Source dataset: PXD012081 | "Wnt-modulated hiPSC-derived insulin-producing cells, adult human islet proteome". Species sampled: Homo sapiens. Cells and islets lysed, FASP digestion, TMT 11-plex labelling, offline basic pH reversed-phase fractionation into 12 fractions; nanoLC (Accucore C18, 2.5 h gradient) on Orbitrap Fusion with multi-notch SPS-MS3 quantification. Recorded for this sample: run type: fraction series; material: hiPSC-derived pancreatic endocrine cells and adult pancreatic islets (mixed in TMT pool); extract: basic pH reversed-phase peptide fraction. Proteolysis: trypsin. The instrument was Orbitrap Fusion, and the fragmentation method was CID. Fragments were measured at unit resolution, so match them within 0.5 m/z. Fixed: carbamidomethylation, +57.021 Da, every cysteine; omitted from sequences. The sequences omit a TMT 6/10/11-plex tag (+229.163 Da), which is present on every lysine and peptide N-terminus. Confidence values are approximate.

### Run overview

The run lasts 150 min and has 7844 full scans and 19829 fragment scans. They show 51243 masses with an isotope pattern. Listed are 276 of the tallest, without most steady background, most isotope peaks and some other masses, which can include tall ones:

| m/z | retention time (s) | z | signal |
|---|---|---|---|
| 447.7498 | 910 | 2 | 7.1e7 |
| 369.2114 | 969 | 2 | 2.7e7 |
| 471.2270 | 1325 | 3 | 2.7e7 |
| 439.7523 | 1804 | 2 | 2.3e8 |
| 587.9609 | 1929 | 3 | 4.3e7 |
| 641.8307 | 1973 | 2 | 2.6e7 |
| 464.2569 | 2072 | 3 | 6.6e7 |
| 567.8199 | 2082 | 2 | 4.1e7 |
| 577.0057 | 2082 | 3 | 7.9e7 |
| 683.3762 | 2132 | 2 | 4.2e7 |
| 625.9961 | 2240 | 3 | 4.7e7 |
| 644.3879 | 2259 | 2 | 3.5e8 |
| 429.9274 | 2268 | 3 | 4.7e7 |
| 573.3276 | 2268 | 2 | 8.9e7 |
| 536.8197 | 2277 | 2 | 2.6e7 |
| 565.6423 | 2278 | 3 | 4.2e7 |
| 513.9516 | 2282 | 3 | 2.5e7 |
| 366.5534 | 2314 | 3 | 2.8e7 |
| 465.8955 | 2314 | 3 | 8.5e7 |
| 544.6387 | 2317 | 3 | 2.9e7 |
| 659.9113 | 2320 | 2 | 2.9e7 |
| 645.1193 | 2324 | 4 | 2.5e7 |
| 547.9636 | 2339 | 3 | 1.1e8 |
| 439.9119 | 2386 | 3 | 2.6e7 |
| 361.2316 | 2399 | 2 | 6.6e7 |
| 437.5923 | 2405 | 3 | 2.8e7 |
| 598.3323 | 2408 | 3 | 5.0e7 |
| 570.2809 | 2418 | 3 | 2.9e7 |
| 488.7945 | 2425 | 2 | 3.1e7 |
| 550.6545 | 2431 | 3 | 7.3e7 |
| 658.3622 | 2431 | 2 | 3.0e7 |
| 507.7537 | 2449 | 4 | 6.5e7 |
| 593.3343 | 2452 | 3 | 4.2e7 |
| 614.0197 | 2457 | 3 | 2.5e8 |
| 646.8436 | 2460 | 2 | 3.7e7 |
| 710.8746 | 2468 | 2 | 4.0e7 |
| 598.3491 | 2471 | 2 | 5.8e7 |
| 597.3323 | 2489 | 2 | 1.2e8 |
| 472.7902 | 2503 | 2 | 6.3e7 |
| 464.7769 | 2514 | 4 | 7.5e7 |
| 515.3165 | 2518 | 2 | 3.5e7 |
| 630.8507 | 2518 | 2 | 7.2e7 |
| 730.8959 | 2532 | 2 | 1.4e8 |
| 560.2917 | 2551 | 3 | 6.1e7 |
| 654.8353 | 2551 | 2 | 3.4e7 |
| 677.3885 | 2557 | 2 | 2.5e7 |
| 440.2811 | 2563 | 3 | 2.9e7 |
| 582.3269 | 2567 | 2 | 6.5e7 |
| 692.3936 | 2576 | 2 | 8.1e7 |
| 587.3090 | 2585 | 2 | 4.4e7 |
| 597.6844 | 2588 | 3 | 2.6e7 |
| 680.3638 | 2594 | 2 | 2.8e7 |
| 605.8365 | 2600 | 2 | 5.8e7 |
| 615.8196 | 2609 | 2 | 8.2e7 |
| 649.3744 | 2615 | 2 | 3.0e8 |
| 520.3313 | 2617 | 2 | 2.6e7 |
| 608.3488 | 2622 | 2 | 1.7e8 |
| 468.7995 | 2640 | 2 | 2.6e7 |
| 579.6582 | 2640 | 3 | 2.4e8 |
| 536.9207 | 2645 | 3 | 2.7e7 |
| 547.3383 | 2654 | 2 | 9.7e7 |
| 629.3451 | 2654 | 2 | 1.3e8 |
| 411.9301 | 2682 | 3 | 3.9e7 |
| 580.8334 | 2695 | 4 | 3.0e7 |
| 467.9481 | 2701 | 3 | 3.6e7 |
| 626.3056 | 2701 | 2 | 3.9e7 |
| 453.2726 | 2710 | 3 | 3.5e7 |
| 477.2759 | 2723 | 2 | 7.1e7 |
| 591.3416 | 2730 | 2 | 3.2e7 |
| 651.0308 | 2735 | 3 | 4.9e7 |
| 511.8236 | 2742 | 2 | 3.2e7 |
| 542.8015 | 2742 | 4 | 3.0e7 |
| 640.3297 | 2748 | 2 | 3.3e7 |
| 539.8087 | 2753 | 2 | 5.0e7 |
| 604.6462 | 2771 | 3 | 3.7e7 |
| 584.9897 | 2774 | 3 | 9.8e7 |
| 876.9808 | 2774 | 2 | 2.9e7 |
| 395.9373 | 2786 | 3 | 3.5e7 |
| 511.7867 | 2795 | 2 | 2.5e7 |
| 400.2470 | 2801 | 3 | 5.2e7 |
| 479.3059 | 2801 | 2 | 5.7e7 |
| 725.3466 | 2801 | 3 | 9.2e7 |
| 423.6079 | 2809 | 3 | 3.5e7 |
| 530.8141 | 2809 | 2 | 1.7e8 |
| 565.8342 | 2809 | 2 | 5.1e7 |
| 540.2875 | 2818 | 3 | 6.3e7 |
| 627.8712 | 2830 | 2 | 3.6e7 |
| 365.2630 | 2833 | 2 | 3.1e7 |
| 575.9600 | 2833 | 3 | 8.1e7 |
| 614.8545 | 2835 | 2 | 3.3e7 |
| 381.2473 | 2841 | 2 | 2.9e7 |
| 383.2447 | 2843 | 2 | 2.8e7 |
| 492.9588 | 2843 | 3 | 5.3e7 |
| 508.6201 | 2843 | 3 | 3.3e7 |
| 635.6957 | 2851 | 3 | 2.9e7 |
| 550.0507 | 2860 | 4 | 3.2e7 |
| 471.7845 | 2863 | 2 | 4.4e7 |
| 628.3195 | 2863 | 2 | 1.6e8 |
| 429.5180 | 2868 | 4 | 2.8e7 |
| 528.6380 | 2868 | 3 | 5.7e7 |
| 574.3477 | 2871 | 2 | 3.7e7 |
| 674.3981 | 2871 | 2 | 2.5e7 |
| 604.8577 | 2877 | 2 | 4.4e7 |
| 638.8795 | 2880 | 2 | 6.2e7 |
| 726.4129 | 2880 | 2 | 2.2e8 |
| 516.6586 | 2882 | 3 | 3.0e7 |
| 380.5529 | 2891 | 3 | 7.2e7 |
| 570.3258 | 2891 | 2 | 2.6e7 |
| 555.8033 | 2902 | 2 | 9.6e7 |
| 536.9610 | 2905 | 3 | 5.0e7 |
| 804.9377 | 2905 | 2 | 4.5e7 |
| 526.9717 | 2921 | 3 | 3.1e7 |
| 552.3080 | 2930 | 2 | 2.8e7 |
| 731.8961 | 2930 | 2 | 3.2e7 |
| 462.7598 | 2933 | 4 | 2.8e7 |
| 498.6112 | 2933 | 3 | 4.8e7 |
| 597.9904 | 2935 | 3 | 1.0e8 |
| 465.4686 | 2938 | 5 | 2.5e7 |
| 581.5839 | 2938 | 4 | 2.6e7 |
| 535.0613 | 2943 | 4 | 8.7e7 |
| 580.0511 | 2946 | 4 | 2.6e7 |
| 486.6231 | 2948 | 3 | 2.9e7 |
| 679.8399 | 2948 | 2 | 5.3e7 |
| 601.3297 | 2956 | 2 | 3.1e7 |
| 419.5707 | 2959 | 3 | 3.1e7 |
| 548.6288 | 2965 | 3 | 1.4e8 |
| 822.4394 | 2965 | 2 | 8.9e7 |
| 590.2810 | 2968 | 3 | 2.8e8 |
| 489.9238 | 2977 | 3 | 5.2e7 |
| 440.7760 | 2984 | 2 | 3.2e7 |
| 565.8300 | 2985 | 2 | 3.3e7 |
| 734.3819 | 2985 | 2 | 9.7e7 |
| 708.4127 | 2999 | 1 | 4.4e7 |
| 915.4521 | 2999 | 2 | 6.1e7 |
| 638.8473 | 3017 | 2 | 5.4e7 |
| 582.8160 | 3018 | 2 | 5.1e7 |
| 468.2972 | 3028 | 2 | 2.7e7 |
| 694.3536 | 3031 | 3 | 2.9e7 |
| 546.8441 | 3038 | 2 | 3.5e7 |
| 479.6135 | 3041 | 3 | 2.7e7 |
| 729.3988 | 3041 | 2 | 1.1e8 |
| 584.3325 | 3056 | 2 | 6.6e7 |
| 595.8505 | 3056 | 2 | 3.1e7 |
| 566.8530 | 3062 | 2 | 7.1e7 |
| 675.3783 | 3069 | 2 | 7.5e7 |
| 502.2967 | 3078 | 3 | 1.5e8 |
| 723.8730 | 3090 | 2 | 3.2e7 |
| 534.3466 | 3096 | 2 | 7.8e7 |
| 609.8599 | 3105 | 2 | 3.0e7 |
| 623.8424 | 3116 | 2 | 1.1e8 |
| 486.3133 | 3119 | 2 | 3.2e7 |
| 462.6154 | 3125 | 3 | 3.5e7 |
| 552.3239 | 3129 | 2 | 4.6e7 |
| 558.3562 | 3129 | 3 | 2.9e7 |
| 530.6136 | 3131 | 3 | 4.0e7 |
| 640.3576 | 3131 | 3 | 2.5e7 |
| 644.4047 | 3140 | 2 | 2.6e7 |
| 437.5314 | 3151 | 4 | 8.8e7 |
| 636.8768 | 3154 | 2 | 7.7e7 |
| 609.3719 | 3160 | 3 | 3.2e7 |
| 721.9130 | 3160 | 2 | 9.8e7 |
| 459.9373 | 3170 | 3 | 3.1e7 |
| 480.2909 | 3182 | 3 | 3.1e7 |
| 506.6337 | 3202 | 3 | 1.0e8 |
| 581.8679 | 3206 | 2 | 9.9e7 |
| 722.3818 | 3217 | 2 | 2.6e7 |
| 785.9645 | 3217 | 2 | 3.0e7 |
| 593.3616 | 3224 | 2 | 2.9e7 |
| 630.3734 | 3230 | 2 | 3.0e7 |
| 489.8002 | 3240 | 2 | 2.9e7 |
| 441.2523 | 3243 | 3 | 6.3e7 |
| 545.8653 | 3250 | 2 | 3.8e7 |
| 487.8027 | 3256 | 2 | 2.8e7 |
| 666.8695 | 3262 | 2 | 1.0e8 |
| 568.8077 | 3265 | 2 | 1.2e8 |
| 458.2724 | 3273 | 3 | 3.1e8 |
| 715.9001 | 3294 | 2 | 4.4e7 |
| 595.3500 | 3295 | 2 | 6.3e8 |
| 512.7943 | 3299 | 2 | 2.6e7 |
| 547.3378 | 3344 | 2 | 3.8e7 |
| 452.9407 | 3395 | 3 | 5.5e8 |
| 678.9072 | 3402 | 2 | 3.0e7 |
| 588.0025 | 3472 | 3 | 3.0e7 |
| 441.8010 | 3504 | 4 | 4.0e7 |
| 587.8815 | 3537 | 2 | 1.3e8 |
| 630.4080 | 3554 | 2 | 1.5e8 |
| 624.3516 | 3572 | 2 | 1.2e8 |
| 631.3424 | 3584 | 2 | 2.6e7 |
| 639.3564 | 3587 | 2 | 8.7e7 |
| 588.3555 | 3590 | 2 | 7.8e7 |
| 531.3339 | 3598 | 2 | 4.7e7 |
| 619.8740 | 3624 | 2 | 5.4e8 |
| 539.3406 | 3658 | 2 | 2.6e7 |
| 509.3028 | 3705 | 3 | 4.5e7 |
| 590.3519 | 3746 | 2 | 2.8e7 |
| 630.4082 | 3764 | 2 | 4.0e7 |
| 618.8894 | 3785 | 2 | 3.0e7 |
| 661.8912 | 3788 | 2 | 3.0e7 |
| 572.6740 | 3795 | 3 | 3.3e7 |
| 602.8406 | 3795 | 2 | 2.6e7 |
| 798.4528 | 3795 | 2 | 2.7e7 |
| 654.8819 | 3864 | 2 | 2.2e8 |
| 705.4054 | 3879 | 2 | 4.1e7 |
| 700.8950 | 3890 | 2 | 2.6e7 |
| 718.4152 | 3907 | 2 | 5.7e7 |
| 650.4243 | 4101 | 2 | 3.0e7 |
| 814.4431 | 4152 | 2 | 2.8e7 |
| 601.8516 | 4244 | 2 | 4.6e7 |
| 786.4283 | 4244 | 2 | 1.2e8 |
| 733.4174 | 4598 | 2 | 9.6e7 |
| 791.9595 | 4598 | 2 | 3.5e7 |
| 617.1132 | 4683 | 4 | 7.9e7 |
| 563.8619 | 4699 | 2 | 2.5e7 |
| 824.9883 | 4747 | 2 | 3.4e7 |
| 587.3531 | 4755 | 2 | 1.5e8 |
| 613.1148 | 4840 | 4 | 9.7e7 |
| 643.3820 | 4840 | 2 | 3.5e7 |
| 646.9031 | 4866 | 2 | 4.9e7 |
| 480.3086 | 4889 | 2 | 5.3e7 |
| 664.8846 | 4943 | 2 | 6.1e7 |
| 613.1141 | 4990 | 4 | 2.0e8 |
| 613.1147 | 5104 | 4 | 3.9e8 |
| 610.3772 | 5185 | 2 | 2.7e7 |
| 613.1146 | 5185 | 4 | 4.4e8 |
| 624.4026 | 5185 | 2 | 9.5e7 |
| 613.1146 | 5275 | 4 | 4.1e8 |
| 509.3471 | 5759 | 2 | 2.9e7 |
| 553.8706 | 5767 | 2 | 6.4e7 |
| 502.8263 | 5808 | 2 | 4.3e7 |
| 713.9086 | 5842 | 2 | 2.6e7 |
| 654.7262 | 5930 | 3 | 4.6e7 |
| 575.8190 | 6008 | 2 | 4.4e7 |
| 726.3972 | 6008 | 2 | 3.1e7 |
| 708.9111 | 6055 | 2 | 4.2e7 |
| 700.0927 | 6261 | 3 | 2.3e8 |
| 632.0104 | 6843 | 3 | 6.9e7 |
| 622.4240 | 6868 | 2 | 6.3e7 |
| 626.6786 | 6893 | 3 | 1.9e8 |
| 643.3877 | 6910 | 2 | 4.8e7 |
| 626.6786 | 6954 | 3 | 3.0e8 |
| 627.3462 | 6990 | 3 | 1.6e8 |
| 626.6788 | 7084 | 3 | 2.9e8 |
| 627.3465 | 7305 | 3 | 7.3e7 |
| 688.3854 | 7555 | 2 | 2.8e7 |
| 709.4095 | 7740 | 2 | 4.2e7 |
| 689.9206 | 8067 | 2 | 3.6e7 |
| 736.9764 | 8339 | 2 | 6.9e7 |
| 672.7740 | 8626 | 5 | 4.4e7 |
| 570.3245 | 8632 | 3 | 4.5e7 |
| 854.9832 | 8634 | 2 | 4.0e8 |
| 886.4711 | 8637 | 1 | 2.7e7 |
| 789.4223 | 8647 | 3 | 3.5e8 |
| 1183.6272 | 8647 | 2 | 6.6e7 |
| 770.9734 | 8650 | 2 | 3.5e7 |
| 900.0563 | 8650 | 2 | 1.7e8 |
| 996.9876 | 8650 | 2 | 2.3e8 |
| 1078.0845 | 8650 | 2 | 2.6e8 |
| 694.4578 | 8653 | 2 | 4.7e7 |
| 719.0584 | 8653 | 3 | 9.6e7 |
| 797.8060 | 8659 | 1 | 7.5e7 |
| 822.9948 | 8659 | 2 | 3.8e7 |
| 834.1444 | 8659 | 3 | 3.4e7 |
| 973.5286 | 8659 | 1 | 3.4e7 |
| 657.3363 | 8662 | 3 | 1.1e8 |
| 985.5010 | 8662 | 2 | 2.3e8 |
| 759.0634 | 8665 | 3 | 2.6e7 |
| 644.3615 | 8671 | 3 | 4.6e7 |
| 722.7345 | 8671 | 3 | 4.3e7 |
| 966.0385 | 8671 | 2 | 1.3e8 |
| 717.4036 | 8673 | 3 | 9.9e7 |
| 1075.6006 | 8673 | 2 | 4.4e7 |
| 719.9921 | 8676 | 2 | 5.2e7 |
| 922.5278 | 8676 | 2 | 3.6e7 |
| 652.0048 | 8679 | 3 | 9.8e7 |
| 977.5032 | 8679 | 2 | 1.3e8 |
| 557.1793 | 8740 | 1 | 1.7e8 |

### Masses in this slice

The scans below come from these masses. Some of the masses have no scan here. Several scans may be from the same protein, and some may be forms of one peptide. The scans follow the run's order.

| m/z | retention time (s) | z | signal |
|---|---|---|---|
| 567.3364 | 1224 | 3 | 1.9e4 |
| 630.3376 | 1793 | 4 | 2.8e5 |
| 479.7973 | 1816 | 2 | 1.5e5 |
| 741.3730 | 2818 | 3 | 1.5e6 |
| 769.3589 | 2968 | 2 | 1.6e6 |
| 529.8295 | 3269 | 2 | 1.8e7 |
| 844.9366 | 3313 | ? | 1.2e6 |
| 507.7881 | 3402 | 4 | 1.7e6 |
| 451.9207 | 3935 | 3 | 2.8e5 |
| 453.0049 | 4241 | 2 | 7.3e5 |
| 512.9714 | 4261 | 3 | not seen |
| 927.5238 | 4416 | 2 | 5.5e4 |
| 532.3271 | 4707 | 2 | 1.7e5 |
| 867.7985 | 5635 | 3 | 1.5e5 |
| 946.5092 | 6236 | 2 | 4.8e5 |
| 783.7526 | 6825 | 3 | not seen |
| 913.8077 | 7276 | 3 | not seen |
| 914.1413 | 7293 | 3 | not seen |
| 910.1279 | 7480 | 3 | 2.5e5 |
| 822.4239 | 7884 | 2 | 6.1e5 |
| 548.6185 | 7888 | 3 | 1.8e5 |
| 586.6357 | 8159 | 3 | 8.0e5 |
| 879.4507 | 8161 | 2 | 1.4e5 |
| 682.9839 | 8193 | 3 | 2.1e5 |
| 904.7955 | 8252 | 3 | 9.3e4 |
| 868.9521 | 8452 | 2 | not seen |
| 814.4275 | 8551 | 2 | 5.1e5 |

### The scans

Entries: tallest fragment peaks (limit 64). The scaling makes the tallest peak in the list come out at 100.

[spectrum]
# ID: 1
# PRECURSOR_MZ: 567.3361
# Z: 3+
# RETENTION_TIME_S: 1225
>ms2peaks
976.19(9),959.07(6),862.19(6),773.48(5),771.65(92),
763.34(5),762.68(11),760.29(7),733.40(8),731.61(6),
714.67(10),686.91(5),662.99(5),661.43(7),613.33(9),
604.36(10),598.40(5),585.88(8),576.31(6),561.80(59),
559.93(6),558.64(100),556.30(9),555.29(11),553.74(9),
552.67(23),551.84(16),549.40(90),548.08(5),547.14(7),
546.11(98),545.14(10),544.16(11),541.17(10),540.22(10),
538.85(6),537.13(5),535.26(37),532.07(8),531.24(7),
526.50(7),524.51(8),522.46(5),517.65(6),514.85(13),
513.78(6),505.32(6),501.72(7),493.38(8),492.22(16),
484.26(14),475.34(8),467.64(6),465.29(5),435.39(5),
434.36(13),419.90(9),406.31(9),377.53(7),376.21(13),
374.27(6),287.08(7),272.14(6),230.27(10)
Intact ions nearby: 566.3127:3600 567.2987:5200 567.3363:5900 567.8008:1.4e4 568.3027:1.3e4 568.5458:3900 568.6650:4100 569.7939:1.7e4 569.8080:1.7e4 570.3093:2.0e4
Fragment ions: {"y1": 376.21, "b3++": 419.90, "y2": 475.34, "b4++": 484.26, "y3": 604.36, "b6++": 613.33, "b7++": 662.99, "y4": 733.40}
Interpretation: KNHEEEVK
Estimated confidence: fairly high, 90%
Protein: Keratin, type I cytoskeletal 18 (KRT18, P05783) (or a close relative)

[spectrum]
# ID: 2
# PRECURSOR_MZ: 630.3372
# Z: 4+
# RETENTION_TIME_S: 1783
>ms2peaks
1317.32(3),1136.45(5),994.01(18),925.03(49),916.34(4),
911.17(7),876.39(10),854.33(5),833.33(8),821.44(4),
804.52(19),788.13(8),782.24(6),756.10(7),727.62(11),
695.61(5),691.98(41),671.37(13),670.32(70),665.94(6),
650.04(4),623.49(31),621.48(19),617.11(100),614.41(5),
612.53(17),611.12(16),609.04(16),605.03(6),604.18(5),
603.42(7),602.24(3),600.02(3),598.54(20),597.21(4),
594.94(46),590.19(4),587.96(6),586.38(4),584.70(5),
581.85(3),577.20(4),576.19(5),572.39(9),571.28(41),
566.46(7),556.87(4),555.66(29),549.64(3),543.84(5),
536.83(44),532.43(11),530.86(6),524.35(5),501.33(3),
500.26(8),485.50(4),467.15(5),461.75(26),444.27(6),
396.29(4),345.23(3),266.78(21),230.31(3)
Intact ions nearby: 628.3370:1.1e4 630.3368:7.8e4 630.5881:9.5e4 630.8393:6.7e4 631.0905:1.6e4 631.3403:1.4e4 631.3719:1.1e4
Fragment ions: {"y2++": 266.78, "y13+++": 461.75, "b4": 500.26, "b4 isotope": 501.33, "y2": 532.43, "y16+++": 536.83, "y17+++": 555.66, "y10++": 566.46, "b5": 571.28, "b5 isotope": 572.39, "y11++": 594.94, "y19-H2O+++": 611.12, "y19+++": 617.11, "y12++": 623.49, "b14++": 665.94, "b6": 670.32, "b6 isotope": 671.37, "y13++": 691.98, "y14++": 727.62, "y15++": 756.10, "y16++": 804.52, "b8": 854.33, "y18++": 876.39, "y19++": 925.03, "b23++": 994.01, "b12": 1136.45}
Interpretation: GAAAAVPSGPGAHGGGGGGGAQDKR
Estimated confidence: high, 99%
Protein: BTB/POZ domain-containing protein KCTD8 (KCTD8, Q6ZWB6)

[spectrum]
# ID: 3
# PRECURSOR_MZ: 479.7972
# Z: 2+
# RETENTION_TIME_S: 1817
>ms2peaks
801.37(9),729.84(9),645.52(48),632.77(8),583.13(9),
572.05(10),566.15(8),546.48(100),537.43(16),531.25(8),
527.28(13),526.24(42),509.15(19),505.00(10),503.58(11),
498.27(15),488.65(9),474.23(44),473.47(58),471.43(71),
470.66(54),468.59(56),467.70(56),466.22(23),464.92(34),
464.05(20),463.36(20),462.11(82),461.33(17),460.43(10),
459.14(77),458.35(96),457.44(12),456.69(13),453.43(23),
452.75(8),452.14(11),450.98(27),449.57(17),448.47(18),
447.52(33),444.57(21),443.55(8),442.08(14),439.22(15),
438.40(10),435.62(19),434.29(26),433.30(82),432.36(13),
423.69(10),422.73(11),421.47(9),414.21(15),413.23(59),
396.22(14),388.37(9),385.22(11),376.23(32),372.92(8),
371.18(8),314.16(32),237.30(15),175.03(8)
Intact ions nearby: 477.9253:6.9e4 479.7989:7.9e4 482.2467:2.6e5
Fragment ions: -
Interpretation: unassigned

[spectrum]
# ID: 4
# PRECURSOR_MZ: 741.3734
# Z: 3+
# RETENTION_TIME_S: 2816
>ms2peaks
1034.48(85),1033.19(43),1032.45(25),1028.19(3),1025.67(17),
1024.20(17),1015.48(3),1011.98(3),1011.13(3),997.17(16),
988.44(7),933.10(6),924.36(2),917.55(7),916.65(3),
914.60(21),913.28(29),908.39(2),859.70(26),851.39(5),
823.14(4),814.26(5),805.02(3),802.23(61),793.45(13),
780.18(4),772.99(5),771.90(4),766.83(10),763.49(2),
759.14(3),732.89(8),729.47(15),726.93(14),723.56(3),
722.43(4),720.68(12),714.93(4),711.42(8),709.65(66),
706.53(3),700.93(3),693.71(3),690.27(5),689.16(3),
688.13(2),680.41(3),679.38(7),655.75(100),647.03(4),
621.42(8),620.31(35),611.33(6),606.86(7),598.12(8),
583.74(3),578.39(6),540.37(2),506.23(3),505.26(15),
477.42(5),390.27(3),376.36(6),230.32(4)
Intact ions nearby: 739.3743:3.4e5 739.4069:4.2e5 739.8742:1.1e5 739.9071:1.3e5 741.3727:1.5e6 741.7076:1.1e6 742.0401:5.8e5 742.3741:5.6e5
Fragment ions: {"y1": 376.36, "b1": 390.27, "y2": 477.42, "b2": 505.26, "b2 isotope": 506.23, "y3": 578.39, "b6++": 598.12, "b3": 620.31, "b3 isotope": 621.42, "b7++": 655.75, "y4": 679.38, "y4 isotope": 680.41, "b4": 780.18, "y10++": 802.23, "b10++": 823.14, "y11++": 859.70}
Interpretation: CDDCGKDFSTTTK
Estimated confidence: high, 99%
Protein: Zinc finger protein 664 (ZNF664, Q8N3J9)

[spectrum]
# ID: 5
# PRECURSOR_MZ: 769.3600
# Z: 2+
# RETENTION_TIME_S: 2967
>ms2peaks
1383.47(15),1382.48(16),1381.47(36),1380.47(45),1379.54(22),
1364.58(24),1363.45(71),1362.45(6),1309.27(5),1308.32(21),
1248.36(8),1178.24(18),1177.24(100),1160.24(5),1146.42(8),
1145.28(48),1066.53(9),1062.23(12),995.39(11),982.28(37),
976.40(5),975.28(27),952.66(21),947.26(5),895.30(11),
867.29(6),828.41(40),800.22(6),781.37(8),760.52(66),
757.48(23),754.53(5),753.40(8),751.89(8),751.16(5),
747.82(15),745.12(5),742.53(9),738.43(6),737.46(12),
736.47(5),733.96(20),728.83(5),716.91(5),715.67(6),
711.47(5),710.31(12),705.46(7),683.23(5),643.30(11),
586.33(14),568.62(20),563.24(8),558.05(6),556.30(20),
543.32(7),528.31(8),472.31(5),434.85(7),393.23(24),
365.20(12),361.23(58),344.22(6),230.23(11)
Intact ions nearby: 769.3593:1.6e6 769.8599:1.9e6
Fragment ions: {"y3-NH3": 344.22, "y3": 361.23, "a1": 365.20, "b1": 393.23, "a2": 528.31, "b2": 556.30, "y5": 563.24, "b3": 643.30, "y6": 710.31, "y6 isotope": 711.47, "b4": 757.48, "parent-H2O++": 760.52, "y7": 781.37, "b5": 828.41, "y8": 895.30, "b6": 975.28, "b6 isotope": 976.40, "y9": 982.28, "b7": 1062.23, "y10": 1145.28, "y10 isotope": 1146.42, "b8": 1177.24, "b8 isotope": 1178.24, "b9": 1248.36, "b10": 1363.45, "b10 isotope": 1364.58}
Interpretation: YYSNAFSDADR
Estimated confidence: high, 99%
Protein: Polyphosphoinositide phosphatase (FIG4, Q92562)

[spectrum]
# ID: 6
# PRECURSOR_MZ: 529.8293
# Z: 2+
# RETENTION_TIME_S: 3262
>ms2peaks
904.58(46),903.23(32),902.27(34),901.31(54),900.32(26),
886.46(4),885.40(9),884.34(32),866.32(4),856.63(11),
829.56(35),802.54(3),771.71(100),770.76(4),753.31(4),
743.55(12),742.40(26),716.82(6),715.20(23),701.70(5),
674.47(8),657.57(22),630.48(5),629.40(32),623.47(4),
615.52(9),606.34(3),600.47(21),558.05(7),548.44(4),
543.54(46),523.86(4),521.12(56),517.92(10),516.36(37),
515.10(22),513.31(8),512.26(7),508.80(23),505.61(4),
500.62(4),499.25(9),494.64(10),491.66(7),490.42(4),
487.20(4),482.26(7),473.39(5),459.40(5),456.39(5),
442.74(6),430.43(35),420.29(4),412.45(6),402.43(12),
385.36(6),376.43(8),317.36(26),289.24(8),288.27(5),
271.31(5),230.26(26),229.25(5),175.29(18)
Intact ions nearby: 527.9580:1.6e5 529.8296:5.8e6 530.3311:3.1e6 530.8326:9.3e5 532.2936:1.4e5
Fragment ions: {"y1": 175.29, "y4++": 230.26, "y2-NH3": 271.31, "y2": 288.27, "a1": 289.24, "b1": 317.36, "y3-NH3": 385.36, "y3 or a2": 402.43, "b2-H2O": 412.45, "b2": 430.43, "y4": 459.40, "y5": 516.36, "parent-H2O++": 521.12, "b3": 543.54, "b4": 600.47, "y6": 629.40, "y6 isotope": 630.48, "b5": 657.57, "y7": 742.40, "y7 isotope": 743.55, "b6": 771.71, "a7": 856.63}
Interpretation: SLLGGNIR
Estimated confidence: high, 99%
Protein: Fatty acid CoA ligase Acsl3 (ACSL3, O95573)

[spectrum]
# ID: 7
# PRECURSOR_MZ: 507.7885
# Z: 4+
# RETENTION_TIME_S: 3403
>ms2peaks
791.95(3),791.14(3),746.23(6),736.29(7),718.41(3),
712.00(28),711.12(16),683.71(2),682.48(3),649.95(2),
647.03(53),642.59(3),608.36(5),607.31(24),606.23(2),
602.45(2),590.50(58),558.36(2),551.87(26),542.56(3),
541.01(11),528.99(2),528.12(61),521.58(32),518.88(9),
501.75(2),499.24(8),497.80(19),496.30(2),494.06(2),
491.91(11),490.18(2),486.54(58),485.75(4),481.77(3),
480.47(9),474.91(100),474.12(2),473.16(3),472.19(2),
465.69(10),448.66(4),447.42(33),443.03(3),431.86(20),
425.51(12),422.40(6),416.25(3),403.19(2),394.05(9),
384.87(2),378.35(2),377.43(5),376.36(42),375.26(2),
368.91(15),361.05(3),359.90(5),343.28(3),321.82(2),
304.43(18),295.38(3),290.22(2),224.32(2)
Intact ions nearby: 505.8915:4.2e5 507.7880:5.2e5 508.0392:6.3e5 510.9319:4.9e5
Fragment ions: {"y3++": 304.43, "y4++": 368.91, "y1": 376.36, "y1 isotope": 377.43, "b8+++": 394.05, "b9+++": 431.86, "y2": 447.42, "y6++": 474.91, "b2": 499.24, "b11+++": 528.12, "b7++": 541.01, "b12+++": 551.87, "b8++": 590.50, "y3": 607.31, "y3 isotope": 608.36, "b9++": 647.03, "y4-H2O": 718.41, "y4": 736.29}
Interpretation: RLETHDVVIECAK
Estimated confidence: high, 99%
Protein: Hamartin (TSC1, Q92574)

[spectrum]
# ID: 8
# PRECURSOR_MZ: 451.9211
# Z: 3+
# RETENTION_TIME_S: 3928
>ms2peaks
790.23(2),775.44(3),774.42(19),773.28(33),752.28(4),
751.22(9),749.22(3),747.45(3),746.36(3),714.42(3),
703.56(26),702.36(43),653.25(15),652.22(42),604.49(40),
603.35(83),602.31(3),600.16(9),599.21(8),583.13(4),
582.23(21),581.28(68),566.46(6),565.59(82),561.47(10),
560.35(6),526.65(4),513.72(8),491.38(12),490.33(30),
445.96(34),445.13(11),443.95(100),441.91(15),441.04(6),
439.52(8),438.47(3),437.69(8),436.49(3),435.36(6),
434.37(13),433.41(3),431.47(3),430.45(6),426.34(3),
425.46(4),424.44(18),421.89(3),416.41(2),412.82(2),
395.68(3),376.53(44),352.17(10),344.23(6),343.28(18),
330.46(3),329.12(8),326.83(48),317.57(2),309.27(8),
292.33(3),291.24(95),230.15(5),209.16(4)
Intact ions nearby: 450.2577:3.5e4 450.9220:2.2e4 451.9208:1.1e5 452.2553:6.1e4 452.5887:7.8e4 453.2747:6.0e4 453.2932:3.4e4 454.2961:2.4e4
Fragment ions: {"y5++": 291.24, "y6++": 326.83, "y3": 329.12, "y7++": 376.53, "y4": 443.95, "y4 isotope": 445.13, "parent-H2O+++": 445.96, "b2": 490.33, "b2 isotope": 491.38, "y5": 581.28, "y5 isotope": 582.23, "b3": 603.35, "b3 isotope": 604.49, "y6": 652.22, "y6 isotope": 653.25, "b4": 702.36, "b4 isotope": 703.56, "y7": 751.22, "y7 isotope": 752.28, "b5": 773.28, "b5 isotope": 774.42}
Interpretation: FLIVAHDD(-h2o)GR
Estimated confidence: medium, 70%
Other possibilities: FLIVAHD(-h2o)DGR [very low, 15%]
Localization is not certain.
Protein: Fascin (FSCN1, Q16658)

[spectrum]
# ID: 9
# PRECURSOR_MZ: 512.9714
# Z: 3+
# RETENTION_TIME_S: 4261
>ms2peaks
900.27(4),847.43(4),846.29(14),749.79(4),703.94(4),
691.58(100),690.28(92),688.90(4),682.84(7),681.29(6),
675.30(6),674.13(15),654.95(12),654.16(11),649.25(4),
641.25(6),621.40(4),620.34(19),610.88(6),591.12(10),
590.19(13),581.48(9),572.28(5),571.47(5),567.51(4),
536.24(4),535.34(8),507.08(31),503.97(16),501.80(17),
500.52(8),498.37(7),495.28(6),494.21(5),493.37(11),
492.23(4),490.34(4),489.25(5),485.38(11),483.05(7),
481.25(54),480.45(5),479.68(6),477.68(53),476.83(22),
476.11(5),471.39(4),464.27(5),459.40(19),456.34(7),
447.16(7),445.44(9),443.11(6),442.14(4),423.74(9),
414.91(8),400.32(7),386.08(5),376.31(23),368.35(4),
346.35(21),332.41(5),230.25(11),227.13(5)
Fragment ions: {"b4++": 346.35, "y1": 376.31, "y5-H2O++": 414.91, "y5++": 423.74, "b6++": 459.40, "b2": 464.27, "y2-H2O": 489.25, "y6++": 501.80, "b3": 535.34, "b8++": 581.48, "y8++": 610.88, "y3": 620.34, "y3 isotope": 621.40, "b4": 691.58, "y5": 846.29, "y5 isotope": 847.43}
Interpretation: SFARPELMK
Estimated confidence: high, 99%
Protein: S1 RNA-binding domain-containing protein 1 (SRBD1, Q8N5C6)

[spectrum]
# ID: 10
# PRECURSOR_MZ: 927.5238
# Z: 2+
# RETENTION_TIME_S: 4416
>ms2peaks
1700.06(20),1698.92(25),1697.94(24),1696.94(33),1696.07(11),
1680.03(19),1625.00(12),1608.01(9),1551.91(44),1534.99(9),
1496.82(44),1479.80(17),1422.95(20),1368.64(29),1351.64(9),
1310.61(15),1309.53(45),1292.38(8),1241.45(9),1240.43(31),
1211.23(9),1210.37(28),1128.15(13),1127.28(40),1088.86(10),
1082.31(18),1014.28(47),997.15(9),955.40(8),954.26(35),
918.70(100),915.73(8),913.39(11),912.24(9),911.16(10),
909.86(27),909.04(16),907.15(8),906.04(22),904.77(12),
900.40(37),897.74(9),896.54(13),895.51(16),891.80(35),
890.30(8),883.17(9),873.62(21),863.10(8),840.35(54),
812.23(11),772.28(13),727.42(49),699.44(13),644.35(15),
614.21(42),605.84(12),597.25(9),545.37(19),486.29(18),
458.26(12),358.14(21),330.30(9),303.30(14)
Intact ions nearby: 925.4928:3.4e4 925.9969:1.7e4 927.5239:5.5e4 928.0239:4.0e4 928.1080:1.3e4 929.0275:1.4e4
Fragment ions: {"y2": 303.30, "a1": 330.30, "b1": 358.14, "a2": 458.26, "b2": 486.29, "y4": 545.37, "b3-NH3": 597.25, "b3": 614.21, "y5": 644.35, "a4": 699.44, "b4": 727.42, "y6": 772.28, "b5": 840.35, "y7": 900.40, "parent-H2O++": 918.70, "b6": 954.26, "b6 isotope": 955.40, "y8": 1014.28, "b7": 1082.31, "y9": 1127.28, "y9 isotope": 1128.15, "b8": 1210.37, "b8 isotope": 1211.23, "y10": 1240.43, "y10 isotope": 1241.45, "b9": 1309.53, "b9 isotope": 1310.61, "y11-NH3": 1351.64, "y11": 1368.64, "b10": 1422.95, "y12": 1496.82, "b11": 1551.91, "b12": 1680.03}
Interpretation: QQQLLNQQVLEQR
Estimated confidence: high, 99%
Protein: Regulatory factor X-associated protein (RFXAP, O00287)

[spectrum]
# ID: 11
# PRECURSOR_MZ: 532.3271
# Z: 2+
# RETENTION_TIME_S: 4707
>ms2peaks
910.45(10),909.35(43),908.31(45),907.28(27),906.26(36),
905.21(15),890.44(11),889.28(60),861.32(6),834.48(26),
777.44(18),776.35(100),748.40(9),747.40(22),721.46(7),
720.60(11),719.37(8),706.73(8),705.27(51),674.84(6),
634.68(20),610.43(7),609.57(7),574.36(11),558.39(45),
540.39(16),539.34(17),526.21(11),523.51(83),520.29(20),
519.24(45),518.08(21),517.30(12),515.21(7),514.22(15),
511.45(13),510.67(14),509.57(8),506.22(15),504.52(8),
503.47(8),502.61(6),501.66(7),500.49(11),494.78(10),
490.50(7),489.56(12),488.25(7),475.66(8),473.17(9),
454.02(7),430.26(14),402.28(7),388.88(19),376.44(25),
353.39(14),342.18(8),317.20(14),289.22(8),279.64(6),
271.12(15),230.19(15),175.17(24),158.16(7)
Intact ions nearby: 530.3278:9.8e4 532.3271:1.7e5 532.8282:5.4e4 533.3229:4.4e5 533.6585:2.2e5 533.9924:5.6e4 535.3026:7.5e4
Fragment ions: {"y1-NH3": 158.16, "y1": 175.17, "y2-NH3": 271.12, "a1": 289.22, "b1": 317.20, "y3-NH3": 342.18, "a2": 402.28, "b2": 430.26, "y4-H2O": 488.25, "y4": 506.22, "parent-H2O++": 523.51, "b3": 558.39, "b4": 705.27, "y6": 747.40, "y6 isotope": 748.40, "b5": 776.35, "b5 isotope": 777.44, "b6": 889.28, "b6 isotope": 890.44}
Interpretation: SIQFALR
Estimated confidence: high, 99%
Protein: V-type proton ATPase 116 kDa subunit a 1 (ATP6V0A1, Q93050) (or a close relative)

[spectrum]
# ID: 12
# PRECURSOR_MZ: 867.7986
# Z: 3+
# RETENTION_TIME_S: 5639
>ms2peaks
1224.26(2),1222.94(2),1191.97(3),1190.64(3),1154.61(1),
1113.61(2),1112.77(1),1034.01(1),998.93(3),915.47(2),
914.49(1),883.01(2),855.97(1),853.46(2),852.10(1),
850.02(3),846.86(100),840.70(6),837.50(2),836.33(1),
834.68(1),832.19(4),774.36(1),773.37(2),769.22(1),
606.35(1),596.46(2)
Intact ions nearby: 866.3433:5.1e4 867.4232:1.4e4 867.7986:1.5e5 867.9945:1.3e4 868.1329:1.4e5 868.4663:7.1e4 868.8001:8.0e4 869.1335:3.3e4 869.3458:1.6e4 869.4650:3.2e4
Fragment ions: {"y7": 773.37, "y17++": 998.93}
Interpretation: M(ox)ASAPASYGSTTTKPMGLLSR
Estimated confidence: fairly high, 90%
Protein: Sec1 family domain-containing protein 1 (SCFD1, Q8WVM8)

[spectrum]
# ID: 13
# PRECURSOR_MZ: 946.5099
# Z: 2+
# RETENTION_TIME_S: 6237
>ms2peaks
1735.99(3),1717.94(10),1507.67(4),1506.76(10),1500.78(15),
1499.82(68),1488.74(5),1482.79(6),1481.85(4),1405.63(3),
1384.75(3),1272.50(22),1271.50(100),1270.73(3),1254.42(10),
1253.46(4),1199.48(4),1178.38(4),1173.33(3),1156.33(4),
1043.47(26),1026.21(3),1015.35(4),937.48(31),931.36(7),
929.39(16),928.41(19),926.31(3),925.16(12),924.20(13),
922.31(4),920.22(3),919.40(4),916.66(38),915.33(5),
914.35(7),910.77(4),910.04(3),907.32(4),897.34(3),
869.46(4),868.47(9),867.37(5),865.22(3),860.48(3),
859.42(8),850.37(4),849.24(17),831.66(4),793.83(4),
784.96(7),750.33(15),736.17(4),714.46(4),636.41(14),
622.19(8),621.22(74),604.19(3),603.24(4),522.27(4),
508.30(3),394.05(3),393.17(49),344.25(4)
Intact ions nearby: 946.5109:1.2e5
Fragment ions: {"y3": 393.17, "y3 isotope": 394.05, "y4": 508.30, "y5-H2O": 603.24, "y5": 621.22, "y5 isotope": 622.19, "b9++": 636.41, "b4": 714.46, "y6": 736.17, "b11++": 750.33, "y7": 849.24, "y7 isotope": 850.37, "b6-NH3": 897.34, "b6": 914.35, "parent-H2O++": 937.48, "b7": 1043.47, "y10": 1178.38, "b9-NH3": 1254.42, "b9": 1271.50, "b9 isotope": 1272.50, "b10": 1384.75, "y12": 1405.63, "b11-H2O": 1481.85, "b11-NH3": 1482.79, "y13-H2O": 1488.74, "b11": 1499.82, "b11 isotope": 1500.78, "y13": 1506.76, "y13 isotope": 1507.67, "b13": 1717.94}
Interpretation: RTVQSLEIDLDSMR
Estimated confidence: high, 99%
Protein: Keratin, type I cytoskeletal 18 (KRT18, P05783) (or a close relative)

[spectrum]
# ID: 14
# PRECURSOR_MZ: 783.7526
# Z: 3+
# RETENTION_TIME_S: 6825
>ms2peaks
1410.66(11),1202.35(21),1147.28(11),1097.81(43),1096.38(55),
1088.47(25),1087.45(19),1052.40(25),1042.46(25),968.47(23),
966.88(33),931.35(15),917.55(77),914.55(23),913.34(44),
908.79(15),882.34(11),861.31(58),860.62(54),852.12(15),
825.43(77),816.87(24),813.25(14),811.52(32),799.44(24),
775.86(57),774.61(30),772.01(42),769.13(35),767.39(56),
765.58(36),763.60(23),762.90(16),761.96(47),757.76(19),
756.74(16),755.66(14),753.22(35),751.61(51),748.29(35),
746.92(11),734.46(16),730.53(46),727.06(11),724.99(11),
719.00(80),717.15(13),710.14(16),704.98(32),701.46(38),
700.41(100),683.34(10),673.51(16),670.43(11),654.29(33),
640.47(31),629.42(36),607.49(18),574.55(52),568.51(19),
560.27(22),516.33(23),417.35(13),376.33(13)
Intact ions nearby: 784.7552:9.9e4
Fragment ions: {"y3": 417.35, "y4": 516.33, "b8++": 574.55, "y5": 629.42, "b9++": 654.29, "y6-NH3": 683.34, "y6": 700.41, "y6 isotope": 701.46, "y12++ or b10-H2O++": 710.14, "b10++": 719.00, "b11++": 775.86, "y7": 799.44, "b12++": 825.43, "b13-H2O++": 852.12, "b13++": 861.31, "y8": 913.34, "b14++": 917.55, "b6": 931.35, "b15++": 966.88, "y9": 1042.46, "b17++": 1088.47}
Interpretation: ARPYLTSECENVALVLER
Estimated confidence: high, 99%
Protein: Zinc finger protein 292 (ZNF292, O60281)

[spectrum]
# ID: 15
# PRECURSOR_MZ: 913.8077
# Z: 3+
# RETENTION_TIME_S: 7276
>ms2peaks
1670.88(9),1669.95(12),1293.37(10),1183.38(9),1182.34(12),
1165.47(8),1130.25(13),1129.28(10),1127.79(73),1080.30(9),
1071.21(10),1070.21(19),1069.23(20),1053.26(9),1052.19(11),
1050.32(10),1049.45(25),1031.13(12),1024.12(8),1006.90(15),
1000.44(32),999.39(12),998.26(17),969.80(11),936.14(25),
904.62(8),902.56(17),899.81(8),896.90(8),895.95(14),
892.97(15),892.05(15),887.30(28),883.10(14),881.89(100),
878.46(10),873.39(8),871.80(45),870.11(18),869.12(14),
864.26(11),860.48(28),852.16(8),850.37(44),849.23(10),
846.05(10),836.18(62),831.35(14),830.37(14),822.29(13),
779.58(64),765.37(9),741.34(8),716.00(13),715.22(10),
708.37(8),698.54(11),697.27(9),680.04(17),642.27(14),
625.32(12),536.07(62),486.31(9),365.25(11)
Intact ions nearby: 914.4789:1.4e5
Fragment ions: {"b4++": 365.25, "b7++": 536.07, "y6": 642.27, "b10++": 715.22, "y7": 741.34, "b11++": 779.58, "b12++": 836.18, "b20+++": 846.05, "y8-NH3": 852.16, "y8": 869.12, "b13++": 871.80, "y16++": 892.97, "b14++": 936.14, "y9": 998.26, "y9 isotope": 999.39, "b15++": 1000.44, "b16++": 1049.45, "y10-NH3 or b7-H2O": 1052.19, "y10": 1069.23, "b17++": 1127.79, "y11": 1182.34, "y11 isotope": 1183.38}
Interpretation: LRDDLLDCQAQLAEQVRPGQAN
Estimated confidence: high, 99%
Protein: EMILIN-3 (EMILIN3, Q9NT22)

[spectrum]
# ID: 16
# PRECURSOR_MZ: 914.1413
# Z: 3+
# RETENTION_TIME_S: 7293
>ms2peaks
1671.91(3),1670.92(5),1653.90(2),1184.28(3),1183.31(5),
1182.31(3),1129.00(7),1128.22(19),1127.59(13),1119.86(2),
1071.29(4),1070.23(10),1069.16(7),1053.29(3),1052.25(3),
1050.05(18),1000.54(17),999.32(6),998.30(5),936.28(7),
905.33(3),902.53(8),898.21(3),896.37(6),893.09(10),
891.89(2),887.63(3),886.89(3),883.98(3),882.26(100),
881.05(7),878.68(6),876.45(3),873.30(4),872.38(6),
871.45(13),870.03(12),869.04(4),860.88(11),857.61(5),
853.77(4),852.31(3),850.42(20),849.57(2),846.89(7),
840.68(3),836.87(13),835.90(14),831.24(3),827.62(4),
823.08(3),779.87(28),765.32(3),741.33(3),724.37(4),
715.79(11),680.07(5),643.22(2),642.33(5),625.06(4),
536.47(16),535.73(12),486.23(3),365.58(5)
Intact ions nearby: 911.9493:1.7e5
Fragment ions: {"y5": 486.23, "b7++ or y10++": 535.73, "y6": 642.33, "y6 isotope": 643.22, "b9++": 680.07, "b10++": 715.79, "y7-NH3": 724.37, "y7": 741.33, "b11++": 779.87, "b12++ or y15++": 835.90, "b21+++": 870.03, "b13++": 871.45, "y16++": 893.09, "b17++": 1127.59, "b12": 1670.92, "b12 isotope": 1671.91}
Interpretation: LRDDLLDCQAQLAEQVRPGQAN at M+1
Estimated confidence: low, 60%
Other possibilities: LRDDLLDCQ(deam)AQLAEQVRPGQAN [very low, 25%]; LRDDLLDCQAQ(deam)LAEQVRPGQAN [very low, 10%]
A deamidated peptide is hard to tell from a heavier isotope of the unmodified one.
Protein: EMILIN-3 (EMILIN3, Q9NT22)

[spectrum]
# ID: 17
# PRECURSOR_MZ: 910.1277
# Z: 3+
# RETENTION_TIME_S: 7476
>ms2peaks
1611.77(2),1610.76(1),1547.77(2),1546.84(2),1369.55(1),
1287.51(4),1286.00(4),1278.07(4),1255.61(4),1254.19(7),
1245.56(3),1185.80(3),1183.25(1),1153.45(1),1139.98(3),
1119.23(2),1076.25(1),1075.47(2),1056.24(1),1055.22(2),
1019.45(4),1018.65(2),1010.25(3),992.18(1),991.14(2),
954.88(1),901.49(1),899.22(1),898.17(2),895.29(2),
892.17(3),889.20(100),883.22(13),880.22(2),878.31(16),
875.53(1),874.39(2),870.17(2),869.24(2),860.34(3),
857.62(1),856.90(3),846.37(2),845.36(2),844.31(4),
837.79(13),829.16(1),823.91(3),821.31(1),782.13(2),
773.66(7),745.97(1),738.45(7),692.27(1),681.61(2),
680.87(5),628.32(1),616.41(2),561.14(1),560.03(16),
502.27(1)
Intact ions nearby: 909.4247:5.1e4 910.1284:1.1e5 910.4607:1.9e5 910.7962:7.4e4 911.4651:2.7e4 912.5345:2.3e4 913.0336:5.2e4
Fragment ions: {"b5++": 560.03, "b7++": 680.87, "b9++": 773.66, "b10++": 837.79, "b13-H2O++": 1010.25, "b14++": 1075.47, "b15++": 1139.98, "y17++": 1185.80}
Interpretation: ETWKDLENAQFSEIQM(ox)ER
Estimated confidence: high, 99%
Protein: Thiol S-methyltransferase TMT1B (TMT1B, Q6UX53)

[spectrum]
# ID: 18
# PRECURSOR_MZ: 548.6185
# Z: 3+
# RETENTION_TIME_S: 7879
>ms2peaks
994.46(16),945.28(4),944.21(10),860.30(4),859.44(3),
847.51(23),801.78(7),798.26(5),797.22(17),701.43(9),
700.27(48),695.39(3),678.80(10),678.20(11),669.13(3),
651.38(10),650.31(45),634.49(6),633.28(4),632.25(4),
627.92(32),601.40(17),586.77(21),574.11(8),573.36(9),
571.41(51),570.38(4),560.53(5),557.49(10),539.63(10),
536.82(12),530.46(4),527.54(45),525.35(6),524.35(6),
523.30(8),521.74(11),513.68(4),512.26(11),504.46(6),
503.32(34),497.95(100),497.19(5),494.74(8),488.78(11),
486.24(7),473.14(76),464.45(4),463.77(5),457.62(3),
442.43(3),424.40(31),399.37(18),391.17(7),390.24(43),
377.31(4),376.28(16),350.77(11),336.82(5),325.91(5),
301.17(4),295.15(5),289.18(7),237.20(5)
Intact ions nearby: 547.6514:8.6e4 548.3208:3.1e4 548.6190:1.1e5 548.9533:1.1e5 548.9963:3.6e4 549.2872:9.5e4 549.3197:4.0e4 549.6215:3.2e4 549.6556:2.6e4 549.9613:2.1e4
Fragment ions: {"y2": 289.18, "y5++": 325.91, "b4++": 350.77, "y3": 390.24, "y3 isotope": 391.17, "y6++": 399.37, "b5++": 424.40, "y7++": 473.14, "b6-H2O++": 488.78, "b6++": 497.95, "y4": 503.32, "y4 isotope": 504.46, "b7++": 571.41, "a3": 573.36, "b3": 601.40, "b8++": 627.92, "y5": 650.31, "y5 isotope": 651.38, "b9++": 678.20, "b4": 700.27, "b4 isotope": 701.43, "y6": 797.22, "y6 isotope": 798.26, "b5": 847.51, "b6": 994.46}
Interpretation: QQDVFM(ox)FLTNR
Estimated confidence: high, 99%
Protein: Procollagen-lysine,2-oxoglutarate 5-dioxygenase 1 (PLOD1, Q02809)

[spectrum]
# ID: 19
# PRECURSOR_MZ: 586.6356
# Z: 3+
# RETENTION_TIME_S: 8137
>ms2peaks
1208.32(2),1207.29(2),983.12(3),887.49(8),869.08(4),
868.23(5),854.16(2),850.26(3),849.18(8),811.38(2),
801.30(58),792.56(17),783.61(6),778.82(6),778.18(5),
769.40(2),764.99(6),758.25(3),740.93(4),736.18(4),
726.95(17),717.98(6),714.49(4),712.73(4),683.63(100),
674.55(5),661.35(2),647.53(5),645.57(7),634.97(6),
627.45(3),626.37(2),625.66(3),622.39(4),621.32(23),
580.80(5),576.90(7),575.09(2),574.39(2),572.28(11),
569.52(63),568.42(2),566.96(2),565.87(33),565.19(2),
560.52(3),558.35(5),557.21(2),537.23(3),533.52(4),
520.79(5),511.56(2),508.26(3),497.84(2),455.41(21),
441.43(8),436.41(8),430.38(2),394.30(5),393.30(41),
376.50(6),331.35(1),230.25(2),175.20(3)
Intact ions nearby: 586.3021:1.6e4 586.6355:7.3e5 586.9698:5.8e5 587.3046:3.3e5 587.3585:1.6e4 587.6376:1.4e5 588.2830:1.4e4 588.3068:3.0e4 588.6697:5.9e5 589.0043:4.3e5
Compared with scan 13, the neutral mass is about 134.12 Da lighter. Recurring here: that scan's y3, y4, y5 and y7. Moved by the same mass, divided by the ion's charge: scan 13's b9++ to 569.52 (b8++ here), b11++ to 683.63 (b10++ here).
Fragment ions: {"y1": 175.20, "y3": 393.30, "y3 isotope": 394.30, "b2": 430.38, "b6++": 455.41, "y4": 508.26, "b3": 558.35, "b8++": 569.52, "parent-H2O+++": 580.80, "y5": 621.32, "y5 isotope": 622.39, "b4-H2O": 627.45, "b4": 645.57, "b10++": 683.63, "y12++": 714.49, "b11-H2O++": 717.98, "b11++": 726.95, "b12++": 792.56, "y7": 849.18, "y7 isotope": 850.26}
Interpretation: TVQSLEIDLDSMR, carrying a sodium ion in place of a proton (+21.982 Da) at an undetermined site
Estimated confidence: fairly high, 90%
Protein: Keratin, type I cytoskeletal 18 (KRT18, P05783) (or a close relative)

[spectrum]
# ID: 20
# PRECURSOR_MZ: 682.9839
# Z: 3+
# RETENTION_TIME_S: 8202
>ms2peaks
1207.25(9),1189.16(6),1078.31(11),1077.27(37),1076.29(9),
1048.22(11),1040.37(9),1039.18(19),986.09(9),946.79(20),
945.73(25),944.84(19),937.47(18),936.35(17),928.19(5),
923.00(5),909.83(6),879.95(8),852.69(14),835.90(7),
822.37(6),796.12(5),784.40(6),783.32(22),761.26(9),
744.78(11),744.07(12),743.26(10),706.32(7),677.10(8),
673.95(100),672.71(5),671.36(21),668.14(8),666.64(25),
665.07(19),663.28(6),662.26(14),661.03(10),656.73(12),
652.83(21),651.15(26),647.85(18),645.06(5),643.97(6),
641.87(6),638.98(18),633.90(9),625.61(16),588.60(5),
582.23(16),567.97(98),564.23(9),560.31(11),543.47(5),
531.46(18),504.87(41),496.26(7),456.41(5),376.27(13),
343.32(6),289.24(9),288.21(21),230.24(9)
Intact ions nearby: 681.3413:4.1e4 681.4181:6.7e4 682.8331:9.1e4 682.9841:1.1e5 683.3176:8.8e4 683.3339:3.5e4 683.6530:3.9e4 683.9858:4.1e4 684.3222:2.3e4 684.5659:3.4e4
Fragment ions: -
Interpretation: no confident match

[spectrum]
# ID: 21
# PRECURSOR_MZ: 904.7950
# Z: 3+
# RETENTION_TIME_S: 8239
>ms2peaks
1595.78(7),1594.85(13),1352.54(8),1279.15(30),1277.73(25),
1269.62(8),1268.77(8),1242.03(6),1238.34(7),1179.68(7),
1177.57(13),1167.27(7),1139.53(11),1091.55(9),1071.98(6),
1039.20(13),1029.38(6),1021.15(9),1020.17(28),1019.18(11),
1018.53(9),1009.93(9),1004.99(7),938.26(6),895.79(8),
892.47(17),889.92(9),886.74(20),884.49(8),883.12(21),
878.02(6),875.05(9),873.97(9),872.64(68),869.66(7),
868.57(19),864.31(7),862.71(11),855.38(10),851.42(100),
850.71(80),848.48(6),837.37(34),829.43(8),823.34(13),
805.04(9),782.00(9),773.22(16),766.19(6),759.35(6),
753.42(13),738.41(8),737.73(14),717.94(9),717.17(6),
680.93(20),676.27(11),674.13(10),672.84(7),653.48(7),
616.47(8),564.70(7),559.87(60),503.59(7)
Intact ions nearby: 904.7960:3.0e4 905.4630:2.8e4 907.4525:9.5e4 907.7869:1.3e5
Against scan 17, this peptide measures about 16.00 Da lighter. Shared peaks include scan 17's b5++, b7++, b9++, b10++ and b15++. Moved by the same mass, divided by the ion's charge: scan 17's y17++ to 1177.57.
Fragment ions: {"b5++": 559.87, "b6++": 616.47, "y5": 676.27, "b7++": 680.93, "b9++": 773.22, "b10++": 837.37, "y14++": 855.38, "y7": 892.47, "b13-H2O++": 1009.93, "b13++": 1019.18, "b15++": 1139.53, "y17++": 1177.57, "y11": 1352.54, "y13": 1594.85, "y13 isotope": 1595.78}
Interpretation: ETWKDLENAQFSEIQMER
Estimated confidence: high, 99%
Protein: Thiol S-methyltransferase TMT1B (TMT1B, Q6UX53)

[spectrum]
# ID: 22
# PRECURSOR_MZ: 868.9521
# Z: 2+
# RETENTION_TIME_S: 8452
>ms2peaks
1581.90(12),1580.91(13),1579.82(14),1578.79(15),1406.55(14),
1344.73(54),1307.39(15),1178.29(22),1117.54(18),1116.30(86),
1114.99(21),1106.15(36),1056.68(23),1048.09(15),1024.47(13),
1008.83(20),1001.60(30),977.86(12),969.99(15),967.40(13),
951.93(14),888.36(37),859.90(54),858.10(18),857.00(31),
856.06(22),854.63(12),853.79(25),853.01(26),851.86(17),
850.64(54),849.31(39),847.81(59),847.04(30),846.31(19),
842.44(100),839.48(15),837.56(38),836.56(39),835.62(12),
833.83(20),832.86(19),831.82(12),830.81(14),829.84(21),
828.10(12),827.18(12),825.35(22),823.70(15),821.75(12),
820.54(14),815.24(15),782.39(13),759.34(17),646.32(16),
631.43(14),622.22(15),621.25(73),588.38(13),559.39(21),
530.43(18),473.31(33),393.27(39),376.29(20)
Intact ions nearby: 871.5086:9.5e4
Relative to scan 19, this peptide measures about 21.00 Da lighter. The peaks in common include scan 19's y3, y5 and y7.
Fragment ions: {"y3": 393.27, "b3": 559.39, "y5": 621.25, "y5 isotope": 622.22, "b4": 646.32, "b5": 759.34, "y7": 849.31, "parent-H2O++": 859.90, "b6": 888.36, "b7": 1001.60, "b8": 1116.30, "y10": 1178.29, "y11": 1307.39, "b10": 1344.73, "y12": 1406.55}
Interpretation: TVQ(deam)SLEIDLDSMR
Estimated confidence: high, 99%
Protein: Keratin, type I cytoskeletal 18 (KRT18, P05783) (or a close relative)

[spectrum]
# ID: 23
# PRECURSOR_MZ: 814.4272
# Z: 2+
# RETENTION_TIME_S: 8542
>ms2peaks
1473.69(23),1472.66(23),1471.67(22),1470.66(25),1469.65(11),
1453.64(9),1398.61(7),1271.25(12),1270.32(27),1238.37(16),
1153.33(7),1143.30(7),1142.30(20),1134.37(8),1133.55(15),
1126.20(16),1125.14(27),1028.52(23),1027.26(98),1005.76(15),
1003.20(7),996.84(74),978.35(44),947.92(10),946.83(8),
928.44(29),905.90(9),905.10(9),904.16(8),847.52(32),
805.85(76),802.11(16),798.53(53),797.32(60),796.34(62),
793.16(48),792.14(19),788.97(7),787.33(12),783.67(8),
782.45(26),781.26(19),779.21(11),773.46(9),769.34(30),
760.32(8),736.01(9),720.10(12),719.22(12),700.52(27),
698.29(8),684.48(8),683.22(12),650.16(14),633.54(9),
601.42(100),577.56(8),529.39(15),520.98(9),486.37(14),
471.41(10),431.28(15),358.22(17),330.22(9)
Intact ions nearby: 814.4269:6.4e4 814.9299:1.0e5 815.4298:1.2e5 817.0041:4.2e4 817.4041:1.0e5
Relative to scan 18, the neutral mass is about 15.99 Da lighter. The peaks in common include scan 18's b3, b5 and y5. Shifted by that mass: scan 18's b6 to 978.35, y6 to 781.26.
Fragment ions: {"a1": 330.22, "b1": 358.22, "b3": 601.42, "y5": 650.16, "b4-NH3": 683.22, "y6": 781.26, "b5": 847.52, "y7": 928.44, "b6": 978.35, "y8": 1027.26, "y9": 1142.30, "y9 isotope": 1143.30, "b8": 1238.37, "y10": 1270.32, "y10 isotope": 1271.25, "b10": 1453.64}
Interpretation: QQDVFMFLTNR
Estimated confidence: high, 99%
Protein: Procollagen-lysine,2-oxoglutarate 5-dioxygenase 1 (PLOD1, Q02809)

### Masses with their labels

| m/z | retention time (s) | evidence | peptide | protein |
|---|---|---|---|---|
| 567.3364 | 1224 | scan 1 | KNHEEEVK | KRT18 (or a close relative) |
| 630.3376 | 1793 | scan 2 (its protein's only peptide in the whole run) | GAAAAVPSGPGAHGGGGGGGAQDKR | KCTD8 (rests on one peptide) |
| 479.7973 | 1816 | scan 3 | unassigned | - |
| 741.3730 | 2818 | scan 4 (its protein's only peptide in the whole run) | CDDCGKDFSTTTK | ZNF664 (rests on one peptide) |
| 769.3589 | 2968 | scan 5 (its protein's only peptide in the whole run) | YYSNAFSDADR | FIG4 (rests on one peptide) |
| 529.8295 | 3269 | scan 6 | SLLGGNIR | ACSL3 |
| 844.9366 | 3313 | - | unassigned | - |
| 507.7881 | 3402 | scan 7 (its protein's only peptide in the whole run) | RLETHDVVIECAK | TSC1 (rests on one peptide) |
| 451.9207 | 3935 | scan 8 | FLIVAHDD(-h2o)GR (site uncertain) | FSCN1 |
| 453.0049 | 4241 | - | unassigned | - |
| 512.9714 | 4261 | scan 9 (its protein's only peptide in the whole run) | SFARPELMK | SRBD1 (rests on one peptide) |
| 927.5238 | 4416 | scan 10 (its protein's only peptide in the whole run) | QQQLLNQQVLEQR | RFXAP (rests on one peptide) |
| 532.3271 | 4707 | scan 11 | SIQFALR | ATP6V0A1 (or a close relative) |
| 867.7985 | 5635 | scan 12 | M(ox)ASAPASYGSTTTKPMGLLSR | SCFD1 |
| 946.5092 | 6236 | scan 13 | RTVQSLEIDLDSMR | KRT18 (or a close relative) |
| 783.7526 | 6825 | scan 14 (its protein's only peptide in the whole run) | ARPYLTSECENVALVLER | ZNF292 (rests on one peptide) |
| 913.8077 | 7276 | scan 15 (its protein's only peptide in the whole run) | LRDDLLDCQAQLAEQVRPGQAN | EMILIN3 (rests on one peptide) |
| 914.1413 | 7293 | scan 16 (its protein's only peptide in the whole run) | LRDDLLDCQAQLAEQVRPGQAN at M+1 (uncertain) | EMILIN3 (rests on one peptide) |
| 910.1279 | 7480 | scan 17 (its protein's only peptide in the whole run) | ETWKDLENAQFSEIQM(ox)ER | TMT1B (rests on one peptide) |
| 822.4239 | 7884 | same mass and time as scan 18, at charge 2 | QQDVFM(ox)FLTNR | PLOD1 |
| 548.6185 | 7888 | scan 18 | QQDVFM(ox)FLTNR | PLOD1 |
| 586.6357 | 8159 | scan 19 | TVQSLEIDLDSMR plus a sodium ion in place of a proton (+21.982 Da), site not determined | KRT18 (or a close relative) |
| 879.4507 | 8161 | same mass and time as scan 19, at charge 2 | TVQSLEIDLDSMR plus a sodium ion in place of a proton (+21.982 Da), site not determined | KRT18 (or a close relative) |
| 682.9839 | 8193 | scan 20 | unassigned | - |
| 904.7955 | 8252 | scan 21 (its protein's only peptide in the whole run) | ETWKDLENAQFSEIQMER | TMT1B (rests on one peptide) |
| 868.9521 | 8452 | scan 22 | TVQ(deam)SLEIDLDSMR | KRT18 (or a close relative) |
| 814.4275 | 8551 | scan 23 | QQDVFMFLTNR | PLOD1 |

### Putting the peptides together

- Scans 1, 13, 19 and 22: 3 peptides of Keratin, type I cytoskeletal 18 (KRT18, P05783). These scans cover residues 215-222 and 301-314 of its 430 residues.